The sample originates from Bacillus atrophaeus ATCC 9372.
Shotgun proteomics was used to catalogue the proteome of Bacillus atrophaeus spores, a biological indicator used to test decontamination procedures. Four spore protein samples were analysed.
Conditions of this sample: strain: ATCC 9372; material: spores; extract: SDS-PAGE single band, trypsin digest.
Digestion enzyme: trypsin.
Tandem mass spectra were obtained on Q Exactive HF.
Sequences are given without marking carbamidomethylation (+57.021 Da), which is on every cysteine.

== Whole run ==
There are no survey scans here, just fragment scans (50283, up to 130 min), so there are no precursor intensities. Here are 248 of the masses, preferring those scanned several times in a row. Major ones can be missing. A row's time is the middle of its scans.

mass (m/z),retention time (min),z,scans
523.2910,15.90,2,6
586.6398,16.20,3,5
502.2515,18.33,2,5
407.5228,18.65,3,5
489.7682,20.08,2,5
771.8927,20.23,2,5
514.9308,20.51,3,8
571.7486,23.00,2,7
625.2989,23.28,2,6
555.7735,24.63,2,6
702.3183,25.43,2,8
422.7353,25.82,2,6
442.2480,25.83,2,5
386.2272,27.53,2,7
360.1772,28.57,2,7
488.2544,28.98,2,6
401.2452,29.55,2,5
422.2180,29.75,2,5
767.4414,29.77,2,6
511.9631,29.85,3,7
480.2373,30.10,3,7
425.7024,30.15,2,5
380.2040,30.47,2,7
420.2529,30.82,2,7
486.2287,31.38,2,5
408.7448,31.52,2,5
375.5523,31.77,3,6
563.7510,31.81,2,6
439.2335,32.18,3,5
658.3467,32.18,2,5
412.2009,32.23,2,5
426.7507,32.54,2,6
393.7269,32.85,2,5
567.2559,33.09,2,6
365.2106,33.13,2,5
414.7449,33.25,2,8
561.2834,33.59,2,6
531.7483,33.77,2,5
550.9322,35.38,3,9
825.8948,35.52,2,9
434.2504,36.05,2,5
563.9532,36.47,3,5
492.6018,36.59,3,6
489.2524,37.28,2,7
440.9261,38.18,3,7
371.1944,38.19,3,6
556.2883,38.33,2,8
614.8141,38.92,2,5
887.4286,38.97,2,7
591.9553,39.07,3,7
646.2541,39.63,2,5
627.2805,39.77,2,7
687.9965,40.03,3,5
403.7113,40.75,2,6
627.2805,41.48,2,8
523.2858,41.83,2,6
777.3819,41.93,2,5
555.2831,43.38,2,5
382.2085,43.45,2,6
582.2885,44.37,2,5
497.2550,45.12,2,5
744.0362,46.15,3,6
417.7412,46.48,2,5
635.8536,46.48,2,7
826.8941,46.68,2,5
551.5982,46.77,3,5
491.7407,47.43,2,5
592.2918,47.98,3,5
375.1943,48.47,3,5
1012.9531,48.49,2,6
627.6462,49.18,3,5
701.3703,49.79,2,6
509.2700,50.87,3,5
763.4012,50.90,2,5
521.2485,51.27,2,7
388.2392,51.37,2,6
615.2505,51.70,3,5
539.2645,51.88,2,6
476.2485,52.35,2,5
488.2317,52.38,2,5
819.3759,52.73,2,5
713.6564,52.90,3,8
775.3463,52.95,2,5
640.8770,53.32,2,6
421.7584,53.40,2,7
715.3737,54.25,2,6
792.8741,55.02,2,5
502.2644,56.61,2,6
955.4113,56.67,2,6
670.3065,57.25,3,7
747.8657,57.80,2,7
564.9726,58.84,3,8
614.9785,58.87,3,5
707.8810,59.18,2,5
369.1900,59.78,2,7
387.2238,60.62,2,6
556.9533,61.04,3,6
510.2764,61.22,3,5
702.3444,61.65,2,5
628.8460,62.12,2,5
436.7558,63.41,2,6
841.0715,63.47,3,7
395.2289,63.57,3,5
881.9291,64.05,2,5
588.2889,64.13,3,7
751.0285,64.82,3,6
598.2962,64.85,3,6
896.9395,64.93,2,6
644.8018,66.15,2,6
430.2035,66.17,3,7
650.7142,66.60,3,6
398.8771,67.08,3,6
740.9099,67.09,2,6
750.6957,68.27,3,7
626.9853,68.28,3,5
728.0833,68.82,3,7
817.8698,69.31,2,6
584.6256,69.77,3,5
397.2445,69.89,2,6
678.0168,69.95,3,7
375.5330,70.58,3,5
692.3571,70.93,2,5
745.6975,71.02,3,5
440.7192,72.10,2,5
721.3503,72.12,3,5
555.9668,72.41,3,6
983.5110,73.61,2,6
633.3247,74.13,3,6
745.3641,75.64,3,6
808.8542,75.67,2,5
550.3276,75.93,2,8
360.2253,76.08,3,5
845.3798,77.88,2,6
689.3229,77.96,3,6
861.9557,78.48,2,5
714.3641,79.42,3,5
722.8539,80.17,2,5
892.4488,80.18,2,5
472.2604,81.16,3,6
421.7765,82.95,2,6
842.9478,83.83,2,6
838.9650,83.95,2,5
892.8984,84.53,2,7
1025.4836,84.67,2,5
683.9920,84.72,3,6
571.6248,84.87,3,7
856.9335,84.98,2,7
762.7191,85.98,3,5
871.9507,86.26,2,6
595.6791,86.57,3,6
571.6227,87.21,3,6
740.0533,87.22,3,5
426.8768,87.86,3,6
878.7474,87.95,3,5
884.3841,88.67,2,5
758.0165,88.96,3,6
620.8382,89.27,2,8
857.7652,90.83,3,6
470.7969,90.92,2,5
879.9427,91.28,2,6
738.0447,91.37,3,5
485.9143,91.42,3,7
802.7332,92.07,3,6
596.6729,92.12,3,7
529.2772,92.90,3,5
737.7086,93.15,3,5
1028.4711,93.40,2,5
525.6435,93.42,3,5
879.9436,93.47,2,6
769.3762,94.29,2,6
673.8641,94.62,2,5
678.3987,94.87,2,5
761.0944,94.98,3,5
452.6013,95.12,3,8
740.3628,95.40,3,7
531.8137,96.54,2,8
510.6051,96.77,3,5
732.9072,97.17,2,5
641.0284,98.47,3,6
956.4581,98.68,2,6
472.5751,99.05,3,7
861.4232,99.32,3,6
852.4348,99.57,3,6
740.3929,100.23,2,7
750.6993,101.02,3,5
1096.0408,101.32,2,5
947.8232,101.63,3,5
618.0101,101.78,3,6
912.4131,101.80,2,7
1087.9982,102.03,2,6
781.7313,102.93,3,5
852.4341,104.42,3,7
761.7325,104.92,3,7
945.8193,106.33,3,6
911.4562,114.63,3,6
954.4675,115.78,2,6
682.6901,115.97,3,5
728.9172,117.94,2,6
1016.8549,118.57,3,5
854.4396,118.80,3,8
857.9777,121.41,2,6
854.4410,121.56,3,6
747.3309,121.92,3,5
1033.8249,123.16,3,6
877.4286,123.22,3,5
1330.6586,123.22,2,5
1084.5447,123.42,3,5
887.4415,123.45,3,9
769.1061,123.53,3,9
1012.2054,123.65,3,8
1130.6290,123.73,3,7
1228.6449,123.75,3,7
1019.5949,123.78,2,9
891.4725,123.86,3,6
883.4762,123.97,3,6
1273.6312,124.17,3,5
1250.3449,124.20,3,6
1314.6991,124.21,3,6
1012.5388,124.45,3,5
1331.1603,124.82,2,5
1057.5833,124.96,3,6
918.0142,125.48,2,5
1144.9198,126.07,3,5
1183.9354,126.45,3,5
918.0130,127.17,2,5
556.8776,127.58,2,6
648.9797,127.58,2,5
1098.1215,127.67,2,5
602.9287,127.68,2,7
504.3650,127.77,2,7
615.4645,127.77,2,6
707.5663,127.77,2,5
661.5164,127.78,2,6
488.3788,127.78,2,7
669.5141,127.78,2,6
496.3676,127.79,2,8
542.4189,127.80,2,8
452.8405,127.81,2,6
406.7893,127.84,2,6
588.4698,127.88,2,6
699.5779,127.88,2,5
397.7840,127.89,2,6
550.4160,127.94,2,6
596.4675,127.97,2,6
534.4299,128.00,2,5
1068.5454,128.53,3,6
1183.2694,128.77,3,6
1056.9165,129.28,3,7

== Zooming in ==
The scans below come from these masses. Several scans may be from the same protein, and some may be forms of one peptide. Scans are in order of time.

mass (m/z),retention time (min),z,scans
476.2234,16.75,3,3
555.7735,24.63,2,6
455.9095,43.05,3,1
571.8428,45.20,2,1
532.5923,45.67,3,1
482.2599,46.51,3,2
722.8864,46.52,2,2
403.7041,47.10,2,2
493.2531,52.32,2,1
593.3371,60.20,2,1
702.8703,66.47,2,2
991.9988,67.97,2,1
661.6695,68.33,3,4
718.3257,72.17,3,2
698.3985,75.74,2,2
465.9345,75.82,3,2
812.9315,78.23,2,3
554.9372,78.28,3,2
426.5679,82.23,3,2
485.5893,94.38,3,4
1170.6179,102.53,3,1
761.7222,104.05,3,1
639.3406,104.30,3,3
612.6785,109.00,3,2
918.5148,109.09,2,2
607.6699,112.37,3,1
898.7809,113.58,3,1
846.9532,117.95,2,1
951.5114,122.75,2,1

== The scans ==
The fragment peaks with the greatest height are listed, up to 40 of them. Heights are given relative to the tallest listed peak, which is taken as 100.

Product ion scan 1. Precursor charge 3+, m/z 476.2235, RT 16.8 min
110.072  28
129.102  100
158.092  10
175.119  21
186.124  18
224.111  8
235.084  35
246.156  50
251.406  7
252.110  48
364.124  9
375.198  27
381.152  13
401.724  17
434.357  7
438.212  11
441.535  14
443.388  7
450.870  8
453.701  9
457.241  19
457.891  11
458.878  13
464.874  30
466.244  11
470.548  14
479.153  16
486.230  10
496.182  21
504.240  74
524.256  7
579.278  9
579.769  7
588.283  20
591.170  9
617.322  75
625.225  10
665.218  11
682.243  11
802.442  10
Ranking:
1) NHEDEGKLEEAR	firm
Marked peaks:
110.072  28 (imm(H))
129.102  100 (none)
158.092  10 (y1-NH3+)
175.119  21 (y1+)
186.124  18 (int(GK))
224.111  8 (a2+)
235.084  35 (b2-NH3+)
246.156  50 (y2+)
251.406  7 (none)
252.110  48 (b2+)
364.124  9 (b3-NH3+)
375.198  27 (y3+)
381.152  13 (b3+)
401.724  17 (y7++)
434.357  7 (none)
438.212  11 (y11+++)
441.535  14 (none)
443.388  7 (none)
450.870  8 (none)
453.701  9 (b8-NH3++)
457.241  19 (y8-H2O++)
457.891  11 (none)
458.878  13 (none)
464.874  30 (none)
466.244  11 (y8++)
470.548  14 (prec-NH3+++)
479.153  16 (b4-NH3+)
486.230  10 (y4-H2O+)
496.182  21 (b4+)
504.240  74 (y4+)
524.256  7 (none)
579.278  9 (y10-H2O++)
579.769  7 (y10-NH3++)
588.283  20 (y10++)
591.170  9 (none)
617.322  75 (y5+)
625.225  10 (b5+)
665.218  11 (b6-NH3+)
682.243  11 (b6+)
802.442  10 (y7+)

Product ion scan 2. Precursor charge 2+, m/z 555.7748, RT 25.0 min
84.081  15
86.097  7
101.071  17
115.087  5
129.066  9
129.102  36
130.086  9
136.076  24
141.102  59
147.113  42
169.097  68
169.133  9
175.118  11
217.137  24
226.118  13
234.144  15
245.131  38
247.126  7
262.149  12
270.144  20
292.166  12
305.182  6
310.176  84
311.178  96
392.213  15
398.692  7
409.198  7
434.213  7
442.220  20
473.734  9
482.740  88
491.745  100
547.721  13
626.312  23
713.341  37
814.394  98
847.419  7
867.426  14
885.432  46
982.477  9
Ranking:
1) GAPATSAYSASK	firm
Marked peaks:
84.081  15 (imm(K-NH3))
86.097  7 (none)
101.071  17 (a2+)
115.087  5 (none)
129.066  9 (b2+)
129.102  36 (y1-H2O+)
130.086  9 (y1-NH3+)
136.076  24 (imm(Y))
141.102  59 (int(AP-CO))
147.113  42 (y1+)
169.097  68 (int(AP))
169.133  9 (none)
175.118  11 (none)
217.137  24 (none)
226.118  13 (b3+)
234.144  15 (y2+)
245.131  38 (none)
247.126  7 (none)
262.149  12 (none)
270.144  20 (int(PAT))
292.166  12 (none)
305.182  6 (y3+)
310.176  84 (none)
311.178  96 (none)
392.213  15 (y4+)
398.692  7 (y8-H2O++)
409.198  7 (none)
434.213  7 (y9-H2O++)
442.220  20 (none)
473.734  9 (none)
482.740  88 (y10-H2O++)
491.745  100 (y10++)
547.721  13 (none)
626.312  23 (y6+)
713.341  37 (y7+)
814.394  98 (y8+)
847.419  7 (none)
867.426  14 (y9-H2O+)
885.432  46 (y9+)
982.477  9 (y10+)

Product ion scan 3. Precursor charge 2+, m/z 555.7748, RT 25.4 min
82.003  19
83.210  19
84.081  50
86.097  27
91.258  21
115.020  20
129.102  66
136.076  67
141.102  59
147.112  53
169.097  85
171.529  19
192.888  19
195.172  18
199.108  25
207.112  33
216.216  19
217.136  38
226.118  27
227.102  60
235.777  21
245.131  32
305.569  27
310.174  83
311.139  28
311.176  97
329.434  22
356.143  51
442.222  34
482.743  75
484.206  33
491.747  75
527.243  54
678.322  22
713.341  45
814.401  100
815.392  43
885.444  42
The same precursor as scan 2 and at about the same time. Shared peaks include that scan's b3+, y1+, y7+, y8+, y9+ and y10++.
Ranking:
1) GAPATSAYSASK	good
Marked peaks:
82.003  19 (none)
83.210  19 (none)
84.081  50 (imm(K-NH3))
86.097  27 (none)
91.258  21 (none)
115.020  20 (none)
129.102  66 (y1-H2O+)
136.076  67 (imm(Y))
141.102  59 (none)
147.112  53 (y1+)
169.097  85 (none)
171.529  19 (none)
192.888  19 (none)
195.172  18 (none)
199.108  25 (none)
207.112  33 (none)
216.216  19 (none)
217.136  38 (none)
226.118  27 (b3+)
227.102  60 (none)
235.777  21 (none)
245.131  32 (none)
305.569  27 (none)
310.174  83 (none)
311.139  28 (none)
311.176  97 (none)
329.434  22 (none)
356.143  51 (none)
442.222  34 (none)
482.743  75 (y10-H2O++)
484.206  33 (none)
491.747  75 (y10++)
527.243  54 (none)
678.322  22 (none)
713.341  45 (y7+)
814.401  100 (y8+)
815.392  43 (none)
885.444  42 (y9+)

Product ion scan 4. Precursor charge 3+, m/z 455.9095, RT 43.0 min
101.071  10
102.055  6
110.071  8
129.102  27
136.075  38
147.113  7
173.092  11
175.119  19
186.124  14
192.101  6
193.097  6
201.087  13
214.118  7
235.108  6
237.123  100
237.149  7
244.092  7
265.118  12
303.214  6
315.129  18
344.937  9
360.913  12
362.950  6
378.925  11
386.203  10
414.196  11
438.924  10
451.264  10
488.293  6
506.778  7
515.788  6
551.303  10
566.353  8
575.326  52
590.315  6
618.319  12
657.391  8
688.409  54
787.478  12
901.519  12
Ranking:
1) TYAENVISNAKR	firm
Marked peaks:
101.071  10 (none)
102.055  6 (imm(E))
110.071  8 (none)
129.102  27 (none)
136.075  38 (imm(Y))
147.113  7 (none)
173.092  11 (int(AE-CO))
175.119  19 (y1+)
186.124  14 (int(NV-CO))
192.101  6 (none)
193.097  6 (none)
201.087  13 (int(AE))
214.118  7 (int(NV))
235.108  6 (int(YA))
237.123  100 (a2+)
237.149  7 (none)
244.092  7 (int(EN))
265.118  12 (b2+)
303.214  6 (y2+)
315.129  18 (int(AEN))
344.937  9 (none)
360.913  12 (none)
362.950  6 (none)
378.925  11 (none)
386.203  10 (int(ISNA))
414.196  11 (int(AENV))
438.924  10 (none)
451.264  10 (y8++)
488.293  6 (y4+)
506.778  7 (y9-H2O++)
515.788  6 (y9++)
551.303  10 (y10++)
566.353  8 (none)
575.326  52 (y5+)
590.315  6 (none)
618.319  12 (none)
657.391  8 (none)
688.409  54 (y6+)
787.478  12 (y7+)
901.519  12 (y8+)

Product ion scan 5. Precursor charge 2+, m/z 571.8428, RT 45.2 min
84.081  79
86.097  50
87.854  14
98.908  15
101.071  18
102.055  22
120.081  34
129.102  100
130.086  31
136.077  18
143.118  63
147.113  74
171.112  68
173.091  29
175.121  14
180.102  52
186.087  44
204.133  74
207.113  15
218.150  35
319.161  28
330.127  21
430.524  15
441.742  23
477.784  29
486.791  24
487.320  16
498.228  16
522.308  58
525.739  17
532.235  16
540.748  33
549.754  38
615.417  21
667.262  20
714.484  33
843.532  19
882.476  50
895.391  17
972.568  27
Ranking:
1) VAEEVKALGVK	firm
Marked peaks:
84.081  79 (imm(K-NH3))
86.097  50 (imm(L/I))
87.854  14 (none)
98.908  15 (none)
101.071  18 (none)
102.055  22 (imm(E))
120.081  34 (none)
129.102  100 (y1-H2O+)
130.086  31 (y1-NH3+)
136.077  18 (none)
143.118  63 (a2+)
147.113  74 (y1+)
171.112  68 (b2+)
173.091  29 (none)
175.121  14 (none)
180.102  52 (none)
186.087  44 (none)
204.133  74 (none)
207.113  15 (none)
218.150  35 (none)
319.161  28 (none)
330.127  21 (int(AEE))
430.524  15 (none)
441.742  23 (none)
477.784  29 (y9-H2O++)
486.791  24 (y9++)
487.320  16 (y5+)
498.228  16 (none)
522.308  58 (y10++)
525.739  17 (none)
532.235  16 (none)
540.748  33 (none)
549.754  38 (none)
615.417  21 (y6+)
667.262  20 (none)
714.484  33 (y7+)
843.532  19 (y8+)
882.476  50 (none)
895.391  17 (none)
972.568  27 (y9+)

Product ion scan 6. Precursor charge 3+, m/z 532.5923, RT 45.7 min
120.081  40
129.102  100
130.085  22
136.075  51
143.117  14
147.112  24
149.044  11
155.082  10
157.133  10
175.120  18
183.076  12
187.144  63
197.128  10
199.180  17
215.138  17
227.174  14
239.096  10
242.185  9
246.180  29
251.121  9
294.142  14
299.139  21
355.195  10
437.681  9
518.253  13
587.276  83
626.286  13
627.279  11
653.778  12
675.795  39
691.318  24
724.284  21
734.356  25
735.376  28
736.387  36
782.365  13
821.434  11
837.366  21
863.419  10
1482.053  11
Ranking: not identified

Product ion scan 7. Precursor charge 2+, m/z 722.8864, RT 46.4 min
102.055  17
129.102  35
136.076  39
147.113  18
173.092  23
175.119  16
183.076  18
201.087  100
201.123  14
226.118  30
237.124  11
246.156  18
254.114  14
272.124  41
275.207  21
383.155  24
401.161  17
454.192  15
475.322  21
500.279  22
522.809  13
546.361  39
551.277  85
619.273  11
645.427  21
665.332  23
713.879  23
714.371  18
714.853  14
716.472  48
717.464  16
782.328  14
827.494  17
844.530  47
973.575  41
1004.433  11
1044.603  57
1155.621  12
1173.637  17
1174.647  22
Ranking:
1) EAAEAEQAVASIKK	firm
Marked peaks:
102.055  17 (a1+)
129.102  35 (y1-H2O+)
136.076  39 (none)
147.113  18 (y1+)
173.092  23 (a2+)
175.119  16 (none)
183.076  18 (b2-H2O+)
201.087  100 (b2+)
201.123  14 (int(SI))
226.118  30 (none)
237.124  11 (none)
246.156  18 (none)
254.114  14 (b3-H2O+)
272.124  41 (b3+)
275.207  21 (y2+)
383.155  24 (b4-H2O+)
401.161  17 (b4+)
454.192  15 (b5-H2O+)
475.322  21 (y4+)
500.279  22 (none)
522.809  13 (y10++)
546.361  39 (y5+)
551.277  85 (none)
619.273  11 (none)
645.427  21 (y6+)
665.332  23 (none)
713.879  23 (prec-H2O++)
714.371  18 (prec-NH3++)
714.853  14 (none)
716.472  48 (y7+)
717.464  16 (none)
782.328  14 (b8-H2O+)
827.494  17 (y8-NH3+)
844.530  47 (y8+)
973.575  41 (y9+)
1004.433  11 (none)
1044.603  57 (y10+)
1155.621  12 (y11-H2O+)
1173.637  17 (y11+)
1174.647  22 (y11+ M+1)

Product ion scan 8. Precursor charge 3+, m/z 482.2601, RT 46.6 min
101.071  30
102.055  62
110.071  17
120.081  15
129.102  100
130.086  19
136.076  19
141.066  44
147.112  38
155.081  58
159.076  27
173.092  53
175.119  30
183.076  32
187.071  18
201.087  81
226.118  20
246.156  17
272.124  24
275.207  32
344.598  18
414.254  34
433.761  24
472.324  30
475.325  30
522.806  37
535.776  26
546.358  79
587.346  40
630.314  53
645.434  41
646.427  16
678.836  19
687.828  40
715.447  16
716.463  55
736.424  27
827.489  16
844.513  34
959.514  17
Same neutral mass as scan 7, at another charge and at about the same time. Recurring here: scan 7's y1+, y2+, y4+, y5+, y6+, y7+, y8+ and y10++.
Ranking:
1) EAAEAEQAVASIKK	firm
Marked peaks:
101.071  30 (imm(Q))
102.055  62 (a1+)
110.071  17 (none)
120.081  15 (none)
129.102  100 (y1-H2O+)
130.086  19 (y1-NH3+)
136.076  19 (none)
141.066  44 (int(AS-H2O))
147.112  38 (y1+)
155.081  58 (none)
159.076  27 (int(AS))
173.092  53 (a2+)
175.119  30 (none)
183.076  32 (b2-H2O+)
187.071  18 (none)
201.087  81 (b2+)
226.118  20 (none)
246.156  17 (none)
272.124  24 (b3+)
275.207  32 (y2+)
344.598  18 (none)
414.254  34 (y8-NH3++)
433.761  24 (none)
472.324  30 (none)
475.325  30 (y4+)
522.806  37 (y10++)
535.776  26 (none)
546.358  79 (y5+)
587.346  40 (none)
630.314  53 (none)
645.434  41 (y6+)
646.427  16 (none)
678.836  19 (none)
687.828  40 (none)
715.447  16 (none)
716.463  55 (y7+)
736.424  27 (none)
827.489  16 (y8-NH3+)
844.513  34 (y8+)
959.514  17 (none)
Likely interfering peptide: ADGDQDEKDLLAR/3 at m/z 482.57, with y1+ 175.119, b2+ 187.071, y2+ 246.156, y4+ 472.324, y5+ 587.346, y6+ 715.447, y8+ 959.514

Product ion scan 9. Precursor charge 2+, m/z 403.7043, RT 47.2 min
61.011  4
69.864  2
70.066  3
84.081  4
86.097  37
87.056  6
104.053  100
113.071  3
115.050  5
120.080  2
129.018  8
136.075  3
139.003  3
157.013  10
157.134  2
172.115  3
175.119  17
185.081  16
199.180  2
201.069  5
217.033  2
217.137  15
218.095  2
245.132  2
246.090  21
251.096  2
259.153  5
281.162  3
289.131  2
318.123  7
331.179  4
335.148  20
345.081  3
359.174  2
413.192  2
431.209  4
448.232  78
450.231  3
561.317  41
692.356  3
Ranking:
1) GGMILCR	firm
Marked peaks:
61.011  4 (none)
69.864  2 (none)
70.066  3 (none)
84.081  4 (none)
86.097  37 (imm(L/I))
87.056  6 (a2+)
104.053  100 (imm(M))
113.071  3 (none)
115.050  5 (b2+)
120.080  2 (none)
129.018  8 (none)
136.075  3 (none)
139.003  3 (none)
157.013  10 (none)
157.134  2 (none)
172.115  3 (none)
175.119  17 (y1+)
185.081  16 (none)
199.180  2 (none)
201.069  5 (none)
217.033  2 (none)
217.137  15 (int(MI-CO))
218.095  2 (a3+)
245.132  2 (int(MI))
246.090  21 (b3+)
251.096  2 (none)
259.153  5 (none)
281.162  3 (y4++)
289.131  2 (none)
318.123  7 (y2-NH3+)
331.179  4 (a4+)
335.148  20 (y2+)
345.081  3 (none)
359.174  2 (b4+)
413.192  2 (none)
431.209  4 (y3-NH3+)
448.232  78 (y3+)
450.231  3 (none)
561.317  41 (y4+)
692.356  3 (y5+)

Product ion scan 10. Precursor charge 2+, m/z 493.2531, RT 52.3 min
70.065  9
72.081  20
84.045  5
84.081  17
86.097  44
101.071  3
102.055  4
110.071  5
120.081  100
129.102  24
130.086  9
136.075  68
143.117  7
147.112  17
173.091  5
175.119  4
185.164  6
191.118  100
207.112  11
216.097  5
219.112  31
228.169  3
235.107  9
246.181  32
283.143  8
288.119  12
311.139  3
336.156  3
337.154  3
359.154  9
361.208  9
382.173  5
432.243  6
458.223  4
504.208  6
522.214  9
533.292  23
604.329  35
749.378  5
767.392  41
Ranking:
1) AFYATADVK	firm
Marked peaks:
70.065  9 (none)
72.081  20 (imm(V))
84.045  5 (none)
84.081  17 (imm(K-NH3))
86.097  44 (none)
101.071  3 (none)
102.055  4 (none)
110.071  5 (none)
120.081  100 (imm(F))
129.102  24 (y1-H2O+)
130.086  9 (y1-NH3+)
136.075  68 (imm(Y))
143.117  7 (none)
147.112  17 (y1+)
173.091  5 (int(AT))
175.119  4 (none)
185.164  6 (none)
191.118  100 (a2+)
207.112  11 (int(YA-CO))
216.097  5 (none)
219.112  31 (b2+)
228.169  3 (y2-H2O+)
235.107  9 (int(YA))
246.181  32 (y2+)
283.143  8 (int(FY-CO))
288.119  12 (int(TAD))
311.139  3 (int(FY))
336.156  3 (int(YAT))
337.154  3 (none)
359.154  9 (int(ATAD))
361.208  9 (y3+)
382.173  5 (b3+)
432.243  6 (y4+)
458.223  4 (none)
504.208  6 (none)
522.214  9 (none)
533.292  23 (y5+)
604.329  35 (y6+)
749.378  5 (y7-H2O+)
767.392  41 (y7+)

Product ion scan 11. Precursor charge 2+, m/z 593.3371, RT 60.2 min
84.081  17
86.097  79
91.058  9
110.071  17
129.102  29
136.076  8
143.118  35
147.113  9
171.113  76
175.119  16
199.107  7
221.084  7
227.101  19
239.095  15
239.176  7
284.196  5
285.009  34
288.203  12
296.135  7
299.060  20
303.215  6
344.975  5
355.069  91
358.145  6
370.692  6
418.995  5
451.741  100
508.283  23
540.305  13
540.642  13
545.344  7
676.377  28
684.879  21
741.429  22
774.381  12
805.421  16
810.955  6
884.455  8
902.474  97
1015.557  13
Ranking:
1) AVLPEMIERK	firm
Marked peaks:
84.081  17 (imm(K-NH3))
86.097  79 (imm(L/I))
91.058  9 (none)
110.071  17 (none)
129.102  29 (y1-H2O+)
136.076  8 (none)
143.118  35 (a2+)
147.113  9 (y1+)
171.113  76 (b2+)
175.119  16 (none)
199.107  7 (int(PE-CO))
221.084  7 (none)
227.101  19 (int(PE))
239.095  15 (none)
239.176  7 (none)
284.196  5 (b3+)
285.009  34 (none)
288.203  12 (none)
296.135  7 (none)
299.060  20 (none)
303.215  6 (y2+)
344.975  5 (none)
355.069  91 (none)
358.145  6 (int(PEM))
370.692  6 (none)
418.995  5 (none)
451.741  100 (y7++)
508.283  23 (y8++)
540.305  13 (none)
540.642  13 (none)
545.344  7 (y4+)
676.377  28 (y5+)
684.879  21 (none)
741.429  22 (none)
774.381  12 (none)
805.421  16 (y6+)
810.955  6 (none)
884.455  8 (none)
902.474  97 (y7+)
1015.557  13 (y8+)

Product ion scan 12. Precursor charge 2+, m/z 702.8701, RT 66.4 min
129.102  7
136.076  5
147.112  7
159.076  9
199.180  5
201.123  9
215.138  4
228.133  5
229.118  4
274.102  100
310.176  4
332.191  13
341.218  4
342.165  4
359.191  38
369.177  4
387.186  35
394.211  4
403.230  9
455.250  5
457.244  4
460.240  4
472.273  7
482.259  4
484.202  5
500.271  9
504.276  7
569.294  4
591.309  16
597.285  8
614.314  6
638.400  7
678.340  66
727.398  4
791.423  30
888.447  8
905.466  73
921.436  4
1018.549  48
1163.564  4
Ranking:
1) TGDIINISSTAGQK	firm
Marked peaks:
129.102  7 (y1-H2O+)
136.076  5 (none)
147.112  7 (y1+)
159.076  9 (b2+)
199.180  5 (none)
201.123  9 (int(IS))
215.138  4 (none)
228.133  5 (int(IN))
229.118  4 (int(DI))
274.102  100 (b3+)
310.176  4 (none)
332.191  13 (y3+)
341.218  4 (int(IIN))
342.165  4 (none)
359.191  38 (a4+)
369.177  4 (b4-H2O+)
387.186  35 (b4+)
394.211  4 (none)
403.230  9 (y4+)
455.250  5 (none)
457.244  4 (none)
460.240  4 (none)
472.273  7 (a5+)
482.259  4 (b5-H2O+)
484.202  5 (none)
500.271  9 (b5+)
504.276  7 (y5+)
569.294  4 (none)
591.309  16 (y6+)
597.285  8 (b6-NH3+)
614.314  6 (b6+)
638.400  7 (none)
678.340  66 (y7+)
727.398  4 (b7+)
791.423  30 (y8+)
888.447  8 (y9-NH3+)
905.466  73 (y9+)
921.436  4 (none)
1018.549  48 (y10+)
1163.564  4 (none)

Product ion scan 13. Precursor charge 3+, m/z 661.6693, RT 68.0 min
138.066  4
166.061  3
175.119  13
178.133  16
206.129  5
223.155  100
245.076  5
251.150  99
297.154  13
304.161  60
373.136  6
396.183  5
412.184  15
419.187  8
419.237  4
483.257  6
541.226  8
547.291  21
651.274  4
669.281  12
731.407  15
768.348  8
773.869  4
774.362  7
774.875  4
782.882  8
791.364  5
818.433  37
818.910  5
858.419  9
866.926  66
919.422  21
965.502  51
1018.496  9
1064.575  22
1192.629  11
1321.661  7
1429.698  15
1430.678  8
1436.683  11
Ranking:
1) HLPAQDEQVFSAIKDER	firm
Marked peaks:
138.066  4 (none)
166.061  3 (none)
175.119  13 (y1+)
178.133  16 (none)
206.129  5 (none)
223.155  100 (a2+)
245.076  5 (int(DE))
251.150  99 (b2+)
297.154  13 (int(PAQ))
304.161  60 (y2+)
373.136  6 (int(QDE))
396.183  5 (b7++)
412.184  15 (int(PAQD))
419.187  8 (y3+)
419.237  4 (b4+)
483.257  6 (y8++)
541.226  8 (int(PAQDE))
547.291  21 (b5+)
651.274  4 (none)
669.281  12 (int(PAQDEQ))
731.407  15 (y6+)
768.348  8 (none)
773.869  4 (y13-H2O++)
774.362  7 (y13-NH3++)
774.875  4 (none)
782.882  8 (y13++)
791.364  5 (b7+)
818.433  37 (y7+)
818.910  5 (none)
858.419  9 (y15-NH3++)
866.926  66 (y15++)
919.422  21 (b8+)
965.502  51 (y8+)
1018.496  9 (b9+)
1064.575  22 (y9+)
1192.629  11 (y10+)
1321.661  7 (y11+)
1429.698  15 (none)
1430.678  8 (none)
1436.683  11 (y12+)

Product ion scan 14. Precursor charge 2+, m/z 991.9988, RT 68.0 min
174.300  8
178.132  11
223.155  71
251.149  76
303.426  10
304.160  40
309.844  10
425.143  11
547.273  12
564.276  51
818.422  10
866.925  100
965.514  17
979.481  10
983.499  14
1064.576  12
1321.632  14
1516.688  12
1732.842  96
The same neutral mass as scan 13, in a different charge state and at about the same time. Recurring here: that scan's b2+, y2+, y7+, y8+, y9+ and y15++.
Ranking:
1) HLPAQDEQVFSAIKDER	good
Marked peaks:
174.300  8 (none)
178.132  11 (none)
223.155  71 (a2+)
251.149  76 (b2+)
303.426  10 (none)
304.160  40 (y2+)
309.844  10 (none)
425.143  11 (none)
547.273  12 (y4+)
564.276  51 (none)
818.422  10 (y7+)
866.925  100 (y15++)
965.514  17 (y8+)
979.481  10 (none)
983.499  14 (prec-NH3++)
1064.576  12 (y9+)
1321.632  14 (none)
1516.688  12 (none)
1732.842  96 (y15+)

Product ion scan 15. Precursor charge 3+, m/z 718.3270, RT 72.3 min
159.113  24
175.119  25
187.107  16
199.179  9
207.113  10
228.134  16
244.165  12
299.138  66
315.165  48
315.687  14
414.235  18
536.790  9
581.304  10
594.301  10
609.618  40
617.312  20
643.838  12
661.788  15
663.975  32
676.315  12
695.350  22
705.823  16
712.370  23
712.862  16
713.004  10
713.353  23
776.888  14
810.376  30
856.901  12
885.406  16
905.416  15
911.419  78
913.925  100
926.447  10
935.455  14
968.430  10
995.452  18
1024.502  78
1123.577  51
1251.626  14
Ranking:
1) YYGGCEHVDVVEDIARDR	firm
Marked peaks:
159.113  24 (none)
175.119  25 (y1+)
187.107  16 (none)
199.179  9 (none)
207.113  10 (none)
228.134  16 (none)
244.165  12 (none)
299.138  66 (a2+)
315.165  48 (none)
315.687  14 (y5++)
414.235  18 (none)
536.790  9 (y9++)
581.304  10 (none)
594.301  10 (y10++)
609.618  40 (y16+++)
617.312  20 (none)
643.838  12 (y11++)
661.788  15 (none)
663.975  32 (y17+++)
676.315  12 (none)
695.350  22 (none)
705.823  16 (none)
712.370  23 (y12++)
712.862  16 (none)
713.004  10 (none)
713.353  23 (none)
776.888  14 (y13++)
810.376  30 (none)
856.901  12 (y14++)
885.406  16 (y15++)
905.416  15 (y16-NH3++)
911.419  78 (none)
913.925  100 (y16++)
926.447  10 (none)
935.455  14 (none)
968.430  10 (none)
995.452  18 (y17++)
1024.502  78 (none)
1123.577  51 (none)
1251.626  14 (none)

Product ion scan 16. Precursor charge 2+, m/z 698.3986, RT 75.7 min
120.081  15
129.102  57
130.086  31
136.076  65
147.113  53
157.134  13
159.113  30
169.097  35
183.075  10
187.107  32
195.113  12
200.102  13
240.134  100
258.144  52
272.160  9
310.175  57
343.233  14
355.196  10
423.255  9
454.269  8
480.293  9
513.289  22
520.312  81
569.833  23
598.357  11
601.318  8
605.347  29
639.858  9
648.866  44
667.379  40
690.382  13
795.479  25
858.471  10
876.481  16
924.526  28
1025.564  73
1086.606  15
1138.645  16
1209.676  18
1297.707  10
Ranking:
1) VSALTEKFPLYK	firm
Marked peaks:
120.081  15 (imm(F))
129.102  57 (y1-H2O+)
130.086  31 (y1-NH3+)
136.076  65 (imm(Y))
147.113  53 (y1+)
157.134  13 (none)
159.113  30 (a2+)
169.097  35 (b2-H2O+)
183.075  10 (none)
187.107  32 (b2+)
195.113  12 (none)
200.102  13 (none)
240.134  100 (b3-H2O+)
258.144  52 (b3+)
272.160  9 (int(SAL))
310.175  57 (y2+)
343.233  14 (none)
355.196  10 (none)
423.255  9 (y3+)
454.269  8 (b5-H2O+)
480.293  9 (none)
513.289  22 (y8++)
520.312  81 (y4+)
569.833  23 (y9++)
598.357  11 (none)
601.318  8 (b6+)
605.347  29 (y10++)
639.858  9 (y11-H2O++)
648.866  44 (y11++)
667.379  40 (y5+)
690.382  13 (none)
795.479  25 (y6+)
858.471  10 (b8-H2O+)
876.481  16 (b8+)
924.526  28 (y7+)
1025.564  73 (y8+)
1086.606  15 (b10+)
1138.645  16 (y9+)
1209.676  18 (y10+)
1297.707  10 (none)

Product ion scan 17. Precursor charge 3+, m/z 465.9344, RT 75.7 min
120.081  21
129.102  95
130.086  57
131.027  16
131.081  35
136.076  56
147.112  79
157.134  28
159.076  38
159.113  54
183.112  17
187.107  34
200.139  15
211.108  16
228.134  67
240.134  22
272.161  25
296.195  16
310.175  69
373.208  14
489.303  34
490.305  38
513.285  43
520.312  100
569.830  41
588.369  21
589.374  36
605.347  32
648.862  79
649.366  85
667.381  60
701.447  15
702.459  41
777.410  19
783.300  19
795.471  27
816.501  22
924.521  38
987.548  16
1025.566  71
The same neutral mass as scan 16, at another charge and at about the same time. Recurring here: that scan's y5+, y6+, y7+, y8+, y8++, y9++, y10++ and y11++.
Ranking:
1) VSALTEKFPLYK	firm
Marked peaks:
120.081  21 (imm(F))
129.102  95 (y1-H2O+)
130.086  57 (y1-NH3+)
131.027  16 (none)
131.081  35 (int(SA-CO))
136.076  56 (imm(Y))
147.112  79 (y1+)
157.134  28 (none)
159.076  38 (int(SA))
159.113  54 (a2+)
183.112  17 (none)
187.107  34 (b2+)
200.139  15 (none)
211.108  16 (none)
228.134  67 (none)
240.134  22 (b3-H2O+)
272.161  25 (int(SAL))
296.195  16 (none)
310.175  69 (y2+)
373.208  14 (int(SALT))
489.303  34 (none)
490.305  38 (none)
513.285  43 (y8++)
520.312  100 (y4+)
569.830  41 (y9++)
588.369  21 (none)
589.374  36 (none)
605.347  32 (y10++)
648.862  79 (y11++)
649.366  85 (y11++ M+1)
667.381  60 (y5+)
701.447  15 (none)
702.459  41 (none)
777.410  19 (none)
783.300  19 (none)
795.471  27 (y6+)
816.501  22 (none)
924.521  38 (y7+)
987.548  16 (none)
1025.566  71 (y8+)

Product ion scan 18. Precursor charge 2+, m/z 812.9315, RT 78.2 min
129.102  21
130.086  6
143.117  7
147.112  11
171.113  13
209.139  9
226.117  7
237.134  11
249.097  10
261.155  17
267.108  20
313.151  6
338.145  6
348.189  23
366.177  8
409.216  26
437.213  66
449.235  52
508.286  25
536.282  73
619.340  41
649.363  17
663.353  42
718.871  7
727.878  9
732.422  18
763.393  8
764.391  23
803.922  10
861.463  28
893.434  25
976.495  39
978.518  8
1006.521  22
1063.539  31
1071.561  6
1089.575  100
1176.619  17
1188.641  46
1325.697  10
Ranking:
1) VAEHVLDEIGITSNK	firm
Marked peaks:
129.102  21 (y1-H2O+)
130.086  6 (y1-NH3+)
143.117  7 (a2+)
147.112  11 (y1+)
171.113  13 (b2+)
209.139  9 (int(HV-CO))
226.117  7 (none)
237.134  11 (int(HV))
249.097  10 (int(EH-H2O))
261.155  17 (y2+)
267.108  20 (int(EH))
313.151  6 (none)
338.145  6 (int(AEH))
348.189  23 (y3+)
366.177  8 (int(EHV))
409.216  26 (a4+)
437.213  66 (b4+)
449.235  52 (y4+)
508.286  25 (a5+)
536.282  73 (b5+)
619.340  41 (y6+)
649.363  17 (b6+)
663.353  42 (y12++)
718.871  7 (y13-H2O++)
727.878  9 (y13++)
732.422  18 (y7+)
763.393  8 (y14++)
764.391  23 (b7+)
803.922  10 (prec-H2O++)
861.463  28 (y8+)
893.434  25 (b8+)
976.495  39 (y9+)
978.518  8 (a9+)
1006.521  22 (b9+)
1063.539  31 (b10+)
1071.561  6 (y10-H2O+)
1089.575  100 (y10+)
1176.619  17 (b11+)
1188.641  46 (y11+)
1325.697  10 (y12+)

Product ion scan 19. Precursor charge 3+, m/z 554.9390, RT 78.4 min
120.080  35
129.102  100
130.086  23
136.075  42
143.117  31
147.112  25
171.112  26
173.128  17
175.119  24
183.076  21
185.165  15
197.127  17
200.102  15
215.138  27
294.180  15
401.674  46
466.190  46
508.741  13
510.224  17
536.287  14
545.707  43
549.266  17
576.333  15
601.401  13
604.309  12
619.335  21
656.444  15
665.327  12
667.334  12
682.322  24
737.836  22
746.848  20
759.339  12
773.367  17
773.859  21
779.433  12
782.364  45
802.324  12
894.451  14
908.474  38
Compared with scan 18, the neutral mass is about 37.95 Da heavier. The peaks in common include that scan's b2+, b5+, y1+ and y6+. Shifted by that mass, divided by the ion's charge: that scan's b7+ to 802.324, y12++ to 682.322, y13++ to 746.848, y14++ to 782.364.
Ranking:
1) VAEHVLDEIGITSNK with a calcium ion in place of two protons (+37.947 Da); the site is not settled	good
Marked peaks:
120.080  35 (none)
129.102  100 (y1-H2O+)
130.086  23 (y1-NH3+)
136.075  42 (none)
143.117  31 (a2+)
147.112  25 (y1+)
171.112  26 (b2+)
173.128  17 (none)
175.119  24 (none)
183.076  21 (none)
185.165  15 (none)
197.127  17 (int(IT-H2O))
200.102  15 (none)
215.138  27 (int(IT))
294.180  15 (none)
401.674  46 (b7++)
466.190  46 (b8++)
508.741  13 (none)
510.224  17 (none)
536.287  14 (b5+)
545.707  43 (none)
549.266  17 (prec-NH3+++)
576.333  15 (none)
601.401  13 (none)
604.309  12 (none)
619.335  21 (y6+)
656.444  15 (none)
665.327  12 (none)
667.334  12 (none)
682.322  24 (y12++)
737.836  22 (y13-H2O++)
746.848  20 (y13++)
759.339  12 (none)
773.367  17 (y14-H2O++)
773.859  21 (y14-NH3++)
779.433  12 (none)
782.364  45 (y14++)
802.324  12 (b7+)
894.451  14 (none)
908.474  38 (none)

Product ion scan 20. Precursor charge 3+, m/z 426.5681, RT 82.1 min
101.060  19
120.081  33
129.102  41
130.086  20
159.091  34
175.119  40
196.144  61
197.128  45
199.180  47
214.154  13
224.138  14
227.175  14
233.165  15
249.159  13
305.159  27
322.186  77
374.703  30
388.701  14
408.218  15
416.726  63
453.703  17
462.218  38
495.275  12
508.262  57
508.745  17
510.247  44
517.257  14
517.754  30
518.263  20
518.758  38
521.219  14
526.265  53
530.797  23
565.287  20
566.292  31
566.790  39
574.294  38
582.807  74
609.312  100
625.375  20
Ranking:
1) LKPGERIVEAK + a calcium ion in place of two protons (+37.947 Da) (site open)	tentative
Marked peaks:
101.060  19 (none)
120.081  33 (none)
129.102  41 (y1-H2O+)
130.086  20 (y1-NH3+)
159.091  34 (none)
175.119  40 (none)
196.144  61 (none)
197.128  45 (none)
199.180  47 (none)
214.154  13 (none)
224.138  14 (none)
227.175  14 (none)
233.165  15 (none)
249.159  13 (none)
305.159  27 (none)
322.186  77 (none)
374.703  30 (none)
388.701  14 (none)
408.218  15 (none)
416.726  63 (b7++)
453.703  17 (none)
462.218  38 (none)
495.275  12 (none)
508.262  57 (none)
508.745  17 (none)
510.247  44 (y9-NH3++)
517.257  14 (none)
517.754  30 (none)
518.263  20 (none)
518.758  38 (y9++)
521.219  14 (none)
526.265  53 (none)
530.797  23 (none)
565.287  20 (none)
566.292  31 (b10++)
566.790  39 (b10++ M+1)
574.294  38 (y10-NH3++)
582.807  74 (y10++)
609.312  100 (none)
625.375  20 (none)

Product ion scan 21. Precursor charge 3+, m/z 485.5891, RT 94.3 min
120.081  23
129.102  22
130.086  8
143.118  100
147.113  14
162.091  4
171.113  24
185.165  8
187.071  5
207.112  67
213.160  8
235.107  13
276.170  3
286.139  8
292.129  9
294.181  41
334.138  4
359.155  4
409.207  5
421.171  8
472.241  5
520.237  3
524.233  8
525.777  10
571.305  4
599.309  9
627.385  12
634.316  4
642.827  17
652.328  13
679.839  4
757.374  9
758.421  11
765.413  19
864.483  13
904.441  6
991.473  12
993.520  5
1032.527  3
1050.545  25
Ranking:
1) AVSFGEVLKDDFK	firm
Marked peaks:
120.081  23 (imm(F))
129.102  22 (y1-H2O+)
130.086  8 (y1-NH3+)
143.118  100 (a2+)
147.113  14 (y1+)
162.091  4 (none)
171.113  24 (b2+)
185.165  8 (int(VL-CO))
187.071  5 (int(GE))
207.112  67 (int(SF-CO))
213.160  8 (int(VL))
235.107  13 (int(SF))
276.170  3 (y2-H2O+)
286.139  8 (int(GEV))
292.129  9 (int(SFG))
294.181  41 (y2+)
334.138  4 (int(FGE))
359.155  4 (int(KDD))
409.207  5 (y3+)
421.171  8 (int(SFGE))
472.241  5 (int(LKDD))
520.237  3 (none)
524.233  8 (y4+)
525.777  10 (y9++)
571.305  4 (none)
599.309  9 (y10++)
627.385  12 (none)
634.316  4 (y5-H2O+)
642.827  17 (y11++)
652.328  13 (y5+)
679.839  4 (none)
757.374  9 (none)
758.421  11 (none)
765.413  19 (y6+)
864.483  13 (y7+)
904.441  6 (none)
991.473  12 (none)
993.520  5 (y8+)
1032.527  3 (y9-H2O+)
1050.545  25 (y9+)

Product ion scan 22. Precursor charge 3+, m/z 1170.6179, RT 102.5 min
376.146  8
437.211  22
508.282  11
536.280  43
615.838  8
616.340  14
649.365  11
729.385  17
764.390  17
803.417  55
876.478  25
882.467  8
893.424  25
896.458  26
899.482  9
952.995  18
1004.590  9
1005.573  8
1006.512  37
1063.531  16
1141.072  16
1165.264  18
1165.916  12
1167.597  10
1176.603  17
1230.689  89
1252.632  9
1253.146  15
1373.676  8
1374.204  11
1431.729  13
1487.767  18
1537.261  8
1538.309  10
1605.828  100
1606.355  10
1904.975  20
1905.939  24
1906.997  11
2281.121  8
Against scan 18, the neutral mass is about 1884.98 Da heavier. The peaks in common include scan 18's b4+, b5+, b6+, b7+, b8+, b9+, b10+ and b11+.
Ranking:
1) VAEHVLDEIGITSNKNAIPYDPEKPFVTSGIR	good
Marked peaks:
376.146  8 (int(PYD))
437.211  22 (b4+)
508.282  11 (a5+)
536.280  43 (b5+)
615.838  8 (y11++)
616.340  14 (none)
649.365  11 (b6+)
729.385  17 (none)
764.390  17 (b7+)
803.417  55 (y14++)
876.478  25 (y8+)
882.467  8 (none)
893.424  25 (b8+)
896.458  26 (b17++)
899.482  9 (none)
952.995  18 (b18++)
1004.590  9 (y9+)
1005.573  8 (none)
1006.512  37 (b9+)
1063.531  16 (b10+)
1141.072  16 (none)
1165.264  18 (none)
1165.916  12 (none)
1167.597  10 (y21++)
1176.603  17 (b11+)
1230.689  89 (y11+)
1252.632  9 (y23++)
1253.146  15 (none)
1373.676  8 (none)
1374.204  11 (none)
1431.729  13 (none)
1487.767  18 (y27++)
1537.261  8 (none)
1538.309  10 (none)
1605.828  100 (y14+)
1606.355  10 (none)
1904.975  20 (b18+)
1905.939  24 (none)
1906.997  11 (none)
2281.121  8 (none)

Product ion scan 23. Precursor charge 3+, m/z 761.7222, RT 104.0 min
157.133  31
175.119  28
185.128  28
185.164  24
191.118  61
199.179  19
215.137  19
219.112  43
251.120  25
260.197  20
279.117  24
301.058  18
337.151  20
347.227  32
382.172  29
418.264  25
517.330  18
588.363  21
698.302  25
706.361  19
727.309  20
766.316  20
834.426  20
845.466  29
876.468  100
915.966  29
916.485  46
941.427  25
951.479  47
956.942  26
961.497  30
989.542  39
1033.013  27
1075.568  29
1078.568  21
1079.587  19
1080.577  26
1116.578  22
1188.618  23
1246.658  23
Ranking:
1) AFYATADVKEAAEAEQAVASIK	good
Marked peaks:
157.133  31 (none)
175.119  28 (none)
185.128  28 (none)
185.164  24 (none)
191.118  61 (a2+)
199.179  19 (none)
215.137  19 (none)
219.112  43 (b2+)
251.120  25 (none)
260.197  20 (y2+)
279.117  24 (none)
301.058  18 (none)
337.151  20 (none)
347.227  32 (y3+)
382.172  29 (b3+)
418.264  25 (y4+)
517.330  18 (y5+)
588.363  21 (y6+)
698.302  25 (none)
706.361  19 (none)
727.309  20 (none)
766.316  20 (none)
834.426  20 (none)
845.466  29 (y8+)
876.468  100 (none)
915.966  29 (y18++)
916.485  46 (y9+)
941.427  25 (none)
951.479  47 (y19++)
956.942  26 (none)
961.497  30 (none)
989.542  39 (none)
1033.013  27 (y20++)
1075.568  29 (none)
1078.568  21 (none)
1079.587  19 (none)
1080.577  26 (none)
1116.578  22 (y11+)
1188.618  23 (none)
1246.658  23 (none)

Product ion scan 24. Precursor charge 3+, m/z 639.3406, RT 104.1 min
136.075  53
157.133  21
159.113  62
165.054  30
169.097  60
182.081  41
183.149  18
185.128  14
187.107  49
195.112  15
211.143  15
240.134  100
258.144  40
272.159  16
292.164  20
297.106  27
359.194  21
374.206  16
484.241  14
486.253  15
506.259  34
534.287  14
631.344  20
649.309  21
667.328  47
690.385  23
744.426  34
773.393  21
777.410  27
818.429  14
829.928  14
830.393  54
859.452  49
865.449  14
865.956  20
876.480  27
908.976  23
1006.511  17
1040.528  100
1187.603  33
Compared with scan 16, the neutral mass is about 520.22 Da heavier. Shared peaks include that scan's b2+, b3+ and b8+. Shifted by that mass, divided by the ion's charge: scan 16's y1+ to 667.328 (y5+ here), y2+ to 830.393 (y6+ here), y4+ to 1040.528 (y8+ here), y5+ to 1187.603 (y9+ here), y8++ to 773.393 (y12++ here).
Ranking:
1) VSALTEKFPLYKELDY	firm
Marked peaks:
136.075  53 (imm(Y))
157.133  21 (int(AL-CO))
159.113  62 (a2+)
165.054  30 (none)
169.097  60 (b2-H2O+)
182.081  41 (y1+)
183.149  18 (int(PL-CO))
185.128  14 (int(AL))
187.107  49 (b2+)
195.112  15 (none)
211.143  15 (int(PL))
240.134  100 (b3-H2O+)
258.144  40 (b3+)
272.159  16 (int(SAL))
292.164  20 (int(YK))
297.106  27 (y2+)
359.194  21 (int(TEK))
374.206  16 (int(PLY))
484.241  14 (none)
486.253  15 (int(KELD))
506.259  34 (int(TEKF))
534.287  14 (int(LYKE))
631.344  20 (int(PLYKE))
649.309  21 (y5-H2O+)
667.328  47 (y5+)
690.385  23 (none)
744.426  34 (int(PLYKEL))
773.393  21 (y12++)
777.410  27 (none)
818.429  14 (none)
829.928  14 (y13++)
830.393  54 (y6+)
859.452  49 (b8-NH3+)
865.449  14 (y14++)
865.956  20 (y14++ M+1)
876.480  27 (b8+)
908.976  23 (y15++)
1006.511  17 (none)
1040.528  100 (y8+)
1187.603  33 (y9+)

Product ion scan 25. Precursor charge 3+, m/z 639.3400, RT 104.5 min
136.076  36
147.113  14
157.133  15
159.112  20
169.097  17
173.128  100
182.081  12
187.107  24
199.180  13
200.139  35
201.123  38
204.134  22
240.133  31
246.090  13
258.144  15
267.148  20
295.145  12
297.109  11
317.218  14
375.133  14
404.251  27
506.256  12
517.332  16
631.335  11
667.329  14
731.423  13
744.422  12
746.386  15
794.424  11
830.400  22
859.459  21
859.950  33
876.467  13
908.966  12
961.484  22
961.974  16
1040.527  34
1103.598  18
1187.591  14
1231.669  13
Same precursor as scan 24 and at about the same time. The peaks in common include scan 24's b8+, y1+, y2+, y5+, y6+, y8+, y9+ and y15++.
Ranking:
1) VSALTEKFPLYKELDY	firm
Marked peaks:
136.076  36 (imm(Y))
147.113  14 (none)
157.133  15 (none)
159.112  20 (a2+)
169.097  17 (b2-H2O+)
173.128  100 (none)
182.081  12 (y1+)
187.107  24 (b2+)
199.180  13 (none)
200.139  35 (none)
201.123  38 (none)
204.134  22 (none)
240.133  31 (b3-H2O+)
246.090  13 (none)
258.144  15 (b3+)
267.148  20 (none)
295.145  12 (none)
297.109  11 (y2+)
317.218  14 (none)
375.133  14 (none)
404.251  27 (none)
506.256  12 (int(TEKF))
517.332  16 (none)
631.335  11 (none)
667.329  14 (y5+)
731.423  13 (none)
744.422  12 (none)
746.386  15 (none)
794.424  11 (none)
830.400  22 (y6+)
859.459  21 (b8-NH3+)
859.950  33 (none)
876.467  13 (b8+)
908.966  12 (y15++)
961.484  22 (none)
961.974  16 (none)
1040.527  34 (y8+)
1103.598  18 (none)
1187.591  14 (y9+)
1231.669  13 (b11-H2O+)

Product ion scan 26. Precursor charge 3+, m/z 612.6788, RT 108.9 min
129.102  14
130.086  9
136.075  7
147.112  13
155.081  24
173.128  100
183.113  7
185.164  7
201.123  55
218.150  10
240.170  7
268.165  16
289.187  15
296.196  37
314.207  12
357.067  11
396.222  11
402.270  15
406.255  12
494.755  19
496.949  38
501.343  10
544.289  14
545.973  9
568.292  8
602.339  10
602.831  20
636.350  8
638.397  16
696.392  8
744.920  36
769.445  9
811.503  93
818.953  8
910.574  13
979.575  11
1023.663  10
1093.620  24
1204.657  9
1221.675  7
Ranking:
1) SIFPGIQGGPLMHVIAAK	firm
Marked peaks:
129.102  14 (y1-H2O+)
130.086  9 (y1-NH3+)
136.075  7 (none)
147.112  13 (y1+)
155.081  24 (int(PG))
173.128  100 (a2+)
183.113  7 (b2-H2O+)
185.164  7 (none)
201.123  55 (b2+)
218.150  10 (y2+)
240.170  7 (none)
268.165  16 (int(PGI))
289.187  15 (y3+)
296.196  37 (none)
314.207  12 (none)
357.067  11 (none)
396.222  11 (int(PGIQ))
402.270  15 (y4+)
406.255  12 (none)
494.755  19 (none)
496.949  38 (y15+++)
501.343  10 (y5+)
544.289  14 (none)
545.973  9 (y16+++)
568.292  8 (none)
602.339  10 (none)
602.831  20 (y12-NH3++)
636.350  8 (none)
638.397  16 (y6+)
696.392  8 (y14++)
744.920  36 (y15++)
769.445  9 (y7+)
811.503  93 (none)
818.953  8 (none)
910.574  13 (none)
979.575  11 (y9+)
1023.663  10 (none)
1093.620  24 (y11+)
1204.657  9 (y12-NH3+)
1221.675  7 (y12+)

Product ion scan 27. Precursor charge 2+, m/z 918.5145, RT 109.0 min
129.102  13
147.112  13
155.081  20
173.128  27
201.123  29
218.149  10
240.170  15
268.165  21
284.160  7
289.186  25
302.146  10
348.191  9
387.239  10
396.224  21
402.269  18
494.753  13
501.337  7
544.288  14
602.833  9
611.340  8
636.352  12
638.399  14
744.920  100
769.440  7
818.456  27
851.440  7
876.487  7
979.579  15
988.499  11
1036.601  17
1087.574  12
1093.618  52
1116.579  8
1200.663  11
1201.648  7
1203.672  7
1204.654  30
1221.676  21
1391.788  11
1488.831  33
The same neutral mass as scan 26, at another charge and at about the same time. Shared peaks include that scan's y4+, y5+, y6+, y7+, y9+, y11+, y12+ and y15++.
Ranking:
1) SIFPGIQGGPLMHVIAAK	firm
Marked peaks:
129.102  13 (y1-H2O+)
147.112  13 (y1+)
155.081  20 (int(PG))
173.128  27 (a2+)
201.123  29 (b2+)
218.149  10 (y2+)
240.170  15 (none)
268.165  21 (int(PGI))
284.160  7 (none)
289.186  25 (y3+)
302.146  10 (none)
348.191  9 (b3+)
387.239  10 (none)
396.224  21 (int(PGIQ))
402.269  18 (y4+)
494.753  13 (none)
501.337  7 (y5+)
544.288  14 (none)
602.833  9 (y12-NH3++)
611.340  8 (y12++)
636.352  12 (none)
638.399  14 (y6+)
744.920  100 (y15++)
769.440  7 (y7+)
818.456  27 (y16++)
851.440  7 (none)
876.487  7 (none)
979.579  15 (y9+)
988.499  11 (none)
1036.601  17 (y10+)
1087.574  12 (none)
1093.618  52 (y11+)
1116.579  8 (none)
1200.663  11 (none)
1201.648  7 (none)
1203.672  7 (none)
1204.654  30 (y12-NH3+)
1221.676  21 (y12+)
1391.788  11 (y14+)
1488.831  33 (y15+)

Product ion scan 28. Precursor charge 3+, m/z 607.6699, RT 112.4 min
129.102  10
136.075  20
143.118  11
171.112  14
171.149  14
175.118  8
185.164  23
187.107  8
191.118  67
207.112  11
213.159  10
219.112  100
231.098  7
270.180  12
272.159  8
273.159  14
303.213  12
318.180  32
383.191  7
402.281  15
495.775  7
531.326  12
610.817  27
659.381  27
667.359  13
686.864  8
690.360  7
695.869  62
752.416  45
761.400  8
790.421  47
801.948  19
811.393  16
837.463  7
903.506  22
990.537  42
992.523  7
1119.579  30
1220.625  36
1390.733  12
Ranking:
1) FAVLGLTESLMQEVRK	firm
Marked peaks:
129.102  10 (y1-H2O+)
136.075  20 (none)
143.118  11 (int(AV-CO))
171.112  14 (int(AV))
171.149  14 (none)
175.118  8 (none)
185.164  23 (int(VL-CO))
187.107  8 (none)
191.118  67 (a2+)
207.112  11 (none)
213.159  10 (int(VL))
219.112  100 (b2+)
231.098  7 (int(TE))
270.180  12 (int(VLG))
272.159  8 (int(GLT))
273.159  14 (none)
303.213  12 (y2+)
318.180  32 (b3+)
383.191  7 (none)
402.281  15 (y3+)
495.775  7 (y8++)
531.326  12 (y4+)
610.817  27 (y10++)
659.381  27 (y5+)
667.359  13 (y11++)
686.864  8 (y12-H2O++)
690.360  7 (none)
695.869  62 (y12++)
752.416  45 (y13++)
761.400  8 (none)
790.421  47 (y6+)
801.948  19 (y14++)
811.393  16 (none)
837.463  7 (y15++)
903.506  22 (y7+)
990.537  42 (y8+)
992.523  7 (none)
1119.579  30 (y9+)
1220.625  36 (y10+)
1390.733  12 (y12+)

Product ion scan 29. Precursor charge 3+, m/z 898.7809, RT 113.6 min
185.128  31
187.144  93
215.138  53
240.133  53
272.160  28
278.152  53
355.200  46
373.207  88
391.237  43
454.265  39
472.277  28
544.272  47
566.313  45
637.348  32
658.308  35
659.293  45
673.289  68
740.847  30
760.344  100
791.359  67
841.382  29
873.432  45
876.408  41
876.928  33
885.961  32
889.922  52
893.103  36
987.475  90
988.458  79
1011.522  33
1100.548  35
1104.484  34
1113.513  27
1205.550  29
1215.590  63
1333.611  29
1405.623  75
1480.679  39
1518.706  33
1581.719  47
Ranking:
1) VSALTPSTVASDM[Oxidation]SIDLNLTDGNPEK via the M+3 peak	good
Marked peaks:
185.128  31 (none)
187.144  93 (none)
215.138  53 (none)
240.133  53 (b3-H2O+)
272.160  28 (int(SAL))
278.152  53 (none)
355.200  46 (y3-H2O+)
373.207  88 (y3+)
391.237  43 (none)
454.265  39 (b5-H2O+)
472.277  28 (b5+)
544.272  47 (y5+)
566.313  45 (none)
637.348  32 (none)
658.308  35 (none)
659.293  45 (y6+)
673.289  68 (none)
740.847  30 (none)
760.344  100 (y7+)
791.359  67 (none)
841.382  29 (none)
873.432  45 (y8+)
876.408  41 (none)
876.928  33 (none)
885.961  32 (none)
889.922  52 (none)
893.103  36 (none)
987.475  90 (y9+)
988.458  79 (none)
1011.522  33 (none)
1100.548  35 (y10+)
1104.484  34 (none)
1113.513  27 (none)
1205.550  29 (none)
1215.590  63 (y11+)
1333.611  29 (none)
1405.623  75 (none)
1480.679  39 (none)
1518.706  33 (none)
1581.719  47 (none)

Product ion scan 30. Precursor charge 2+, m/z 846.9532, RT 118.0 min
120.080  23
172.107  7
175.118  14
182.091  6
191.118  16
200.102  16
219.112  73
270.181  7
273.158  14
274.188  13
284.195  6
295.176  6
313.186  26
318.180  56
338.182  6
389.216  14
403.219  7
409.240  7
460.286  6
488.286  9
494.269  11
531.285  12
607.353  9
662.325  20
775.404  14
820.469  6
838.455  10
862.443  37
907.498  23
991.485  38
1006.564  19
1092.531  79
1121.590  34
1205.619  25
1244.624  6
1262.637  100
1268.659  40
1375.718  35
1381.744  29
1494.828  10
Compared with scan 28, the neutral mass is about 128.10 Da lighter. Shared peaks include that scan's b2+ and b3+. Moved by the same mass: that scan's y2+ to 175.118 (y1+ here), y3+ to 274.188 (y2+ here), y5+ to 531.285 (y4+ here), y6+ to 662.325 (y5+ here), y7+ to 775.404 (y6+ here).
Ranking:
1) FAVLGLTESLMQEVR	firm
Marked peaks:
120.080  23 (imm(F))
172.107  7 (none)
175.118  14 (y1+)
182.091  6 (none)
191.118  16 (a2+)
200.102  16 (none)
219.112  73 (b2+)
270.181  7 (int(VLG))
273.158  14 (none)
274.188  13 (y2+)
284.195  6 (int(AVL))
295.176  6 (none)
313.186  26 (none)
318.180  56 (b3+)
338.182  6 (none)
389.216  14 (none)
403.219  7 (none)
409.240  7 (none)
460.286  6 (none)
488.286  9 (b5+)
494.269  11 (none)
531.285  12 (y4+)
607.353  9 (none)
662.325  20 (y5+)
775.404  14 (y6+)
820.469  6 (none)
838.455  10 (none)
862.443  37 (y7+)
907.498  23 (none)
991.485  38 (y8+)
1006.564  19 (none)
1092.531  79 (y9+)
1121.590  34 (none)
1205.619  25 (y10+)
1244.624  6 (y11-H2O+)
1262.637  100 (y11+)
1268.659  40 (none)
1375.718  35 (y12+)
1381.744  29 (none)
1494.828  10 (none)

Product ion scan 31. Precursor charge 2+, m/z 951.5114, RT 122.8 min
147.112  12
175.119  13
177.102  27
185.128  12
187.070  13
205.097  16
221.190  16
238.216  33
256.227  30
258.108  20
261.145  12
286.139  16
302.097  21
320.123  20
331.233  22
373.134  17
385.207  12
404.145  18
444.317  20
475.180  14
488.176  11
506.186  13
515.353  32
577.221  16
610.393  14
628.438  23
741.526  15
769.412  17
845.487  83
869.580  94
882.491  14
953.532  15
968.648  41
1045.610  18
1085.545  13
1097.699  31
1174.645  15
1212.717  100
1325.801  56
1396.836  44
Ranking:
1) GFDGEALDEVGAIIALALK	firm
Marked peaks:
147.112  12 (y1+)
175.119  13 (none)
177.102  27 (a2+)
185.128  12 (int(AL))
187.070  13 (int(GE))
205.097  16 (b2+)
221.190  16 (none)
238.216  33 (none)
256.227  30 (none)
258.108  20 (int(GEA))
261.145  12 (none)
286.139  16 (int(EVG))
302.097  21 (int(DGE))
320.123  20 (b3+)
331.233  22 (y3+)
373.134  17 (int(DGEA))
385.207  12 (none)
404.145  18 (none)
444.317  20 (y4+)
475.180  14 (none)
488.176  11 (b5-H2O+)
506.186  13 (b5+)
515.353  32 (y5+)
577.221  16 (b6+)
610.393  14 (none)
628.438  23 (y6+)
741.526  15 (y7+)
769.412  17 (none)
845.487  83 (none)
869.580  94 (y9+)
882.491  14 (none)
953.532  15 (none)
968.648  41 (y10+)
1045.610  18 (none)
1085.545  13 (none)
1097.699  31 (y11+)
1174.645  15 (none)
1212.717  100 (y12+)
1325.801  56 (y13+)
1396.836  44 (y14+)

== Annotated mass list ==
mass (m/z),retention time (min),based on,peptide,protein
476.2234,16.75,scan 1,NHEDEGKLEEAR,glyA
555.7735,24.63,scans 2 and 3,GAPATSAYSASK,fabG
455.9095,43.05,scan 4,TYAENVISNAKR,glyA
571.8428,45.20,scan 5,VAEEVKALGVK,fabG
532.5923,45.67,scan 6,unlabelled,-
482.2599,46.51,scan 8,EAAEAEQAVASIKK,fabG
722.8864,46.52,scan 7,EAAEAEQAVASIKK,fabG
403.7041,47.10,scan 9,GGMILCR,glyA
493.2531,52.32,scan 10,AFYATADVK,fabG
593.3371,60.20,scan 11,AVLPEMIERK,fabG
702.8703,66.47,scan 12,TGDIINISSTAGQK,fabG
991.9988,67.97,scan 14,HLPAQDEQVFSAIKDER,glyA
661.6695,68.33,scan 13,HLPAQDEQVFSAIKDER,glyA
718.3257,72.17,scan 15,YYGGCEHVDVVEDIARDR,glyA
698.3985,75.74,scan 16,VSALTEKFPLYK,glyA
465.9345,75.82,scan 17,VSALTEKFPLYK,glyA
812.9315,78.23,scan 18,VAEHVLDEIGITSNK,glyA
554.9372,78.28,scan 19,VAEHVLDEIGITSNK + a calcium ion in place of two protons (+37.947 Da) (site open),glyA
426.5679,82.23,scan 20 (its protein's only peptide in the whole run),"LKPGERIVEAK plus a calcium ion in place of two protons (+37.947 Da), site not determined (only a guess)","GntR family transcriptional regulator (A0ABM5M364), if the peptide is right (rests on one peptide)"
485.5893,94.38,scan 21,AVSFGEVLKDDFK,glyA
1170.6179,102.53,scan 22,VAEHVLDEIGITSNKNAIPYDPEKPFVTSGIR,glyA
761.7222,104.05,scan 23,AFYATADVKEAAEAEQAVASIK,fabG
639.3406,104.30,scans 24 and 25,VSALTEKFPLYKELDY,glyA
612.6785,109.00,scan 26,SIFPGIQGGPLMHVIAAK,glyA
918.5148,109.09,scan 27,SIFPGIQGGPLMHVIAAK,glyA
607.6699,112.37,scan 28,FAVLGLTESLMQEVRK,fabG
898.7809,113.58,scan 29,VSALTPSTVASDM[Oxidation]SIDLNLTDGNPEK via the M+3 peak,fabG
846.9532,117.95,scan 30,FAVLGLTESLMQEVR,fabG
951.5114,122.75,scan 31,GFDGEALDEVGAIIALALK,glyA

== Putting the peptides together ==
- Scans 1, 4, 9, 13, 14, 15, 16, 17, 18, 19, 21, 22, 24, 25, 26, 27 and 31: 12 peptides of Serine hydroxymethyltransferase (glyA, A0ABM5M243). These scans cover residues 3-19, 60-77, 233-239, 249-291, 326-357, 367-397 and 400-415 of its 415 residues.
- Scans 2, 3, 5, 7, 8, 10, 11, 12, 23, 28, 29 and 30: 10 peptides of 3-ketoacyl-(Acyl-carrier-protein) reductase (fabG, A0ABN3ZCV7). These scans cover residues 60-93, 138-189 and 194-219 of its 252 residues.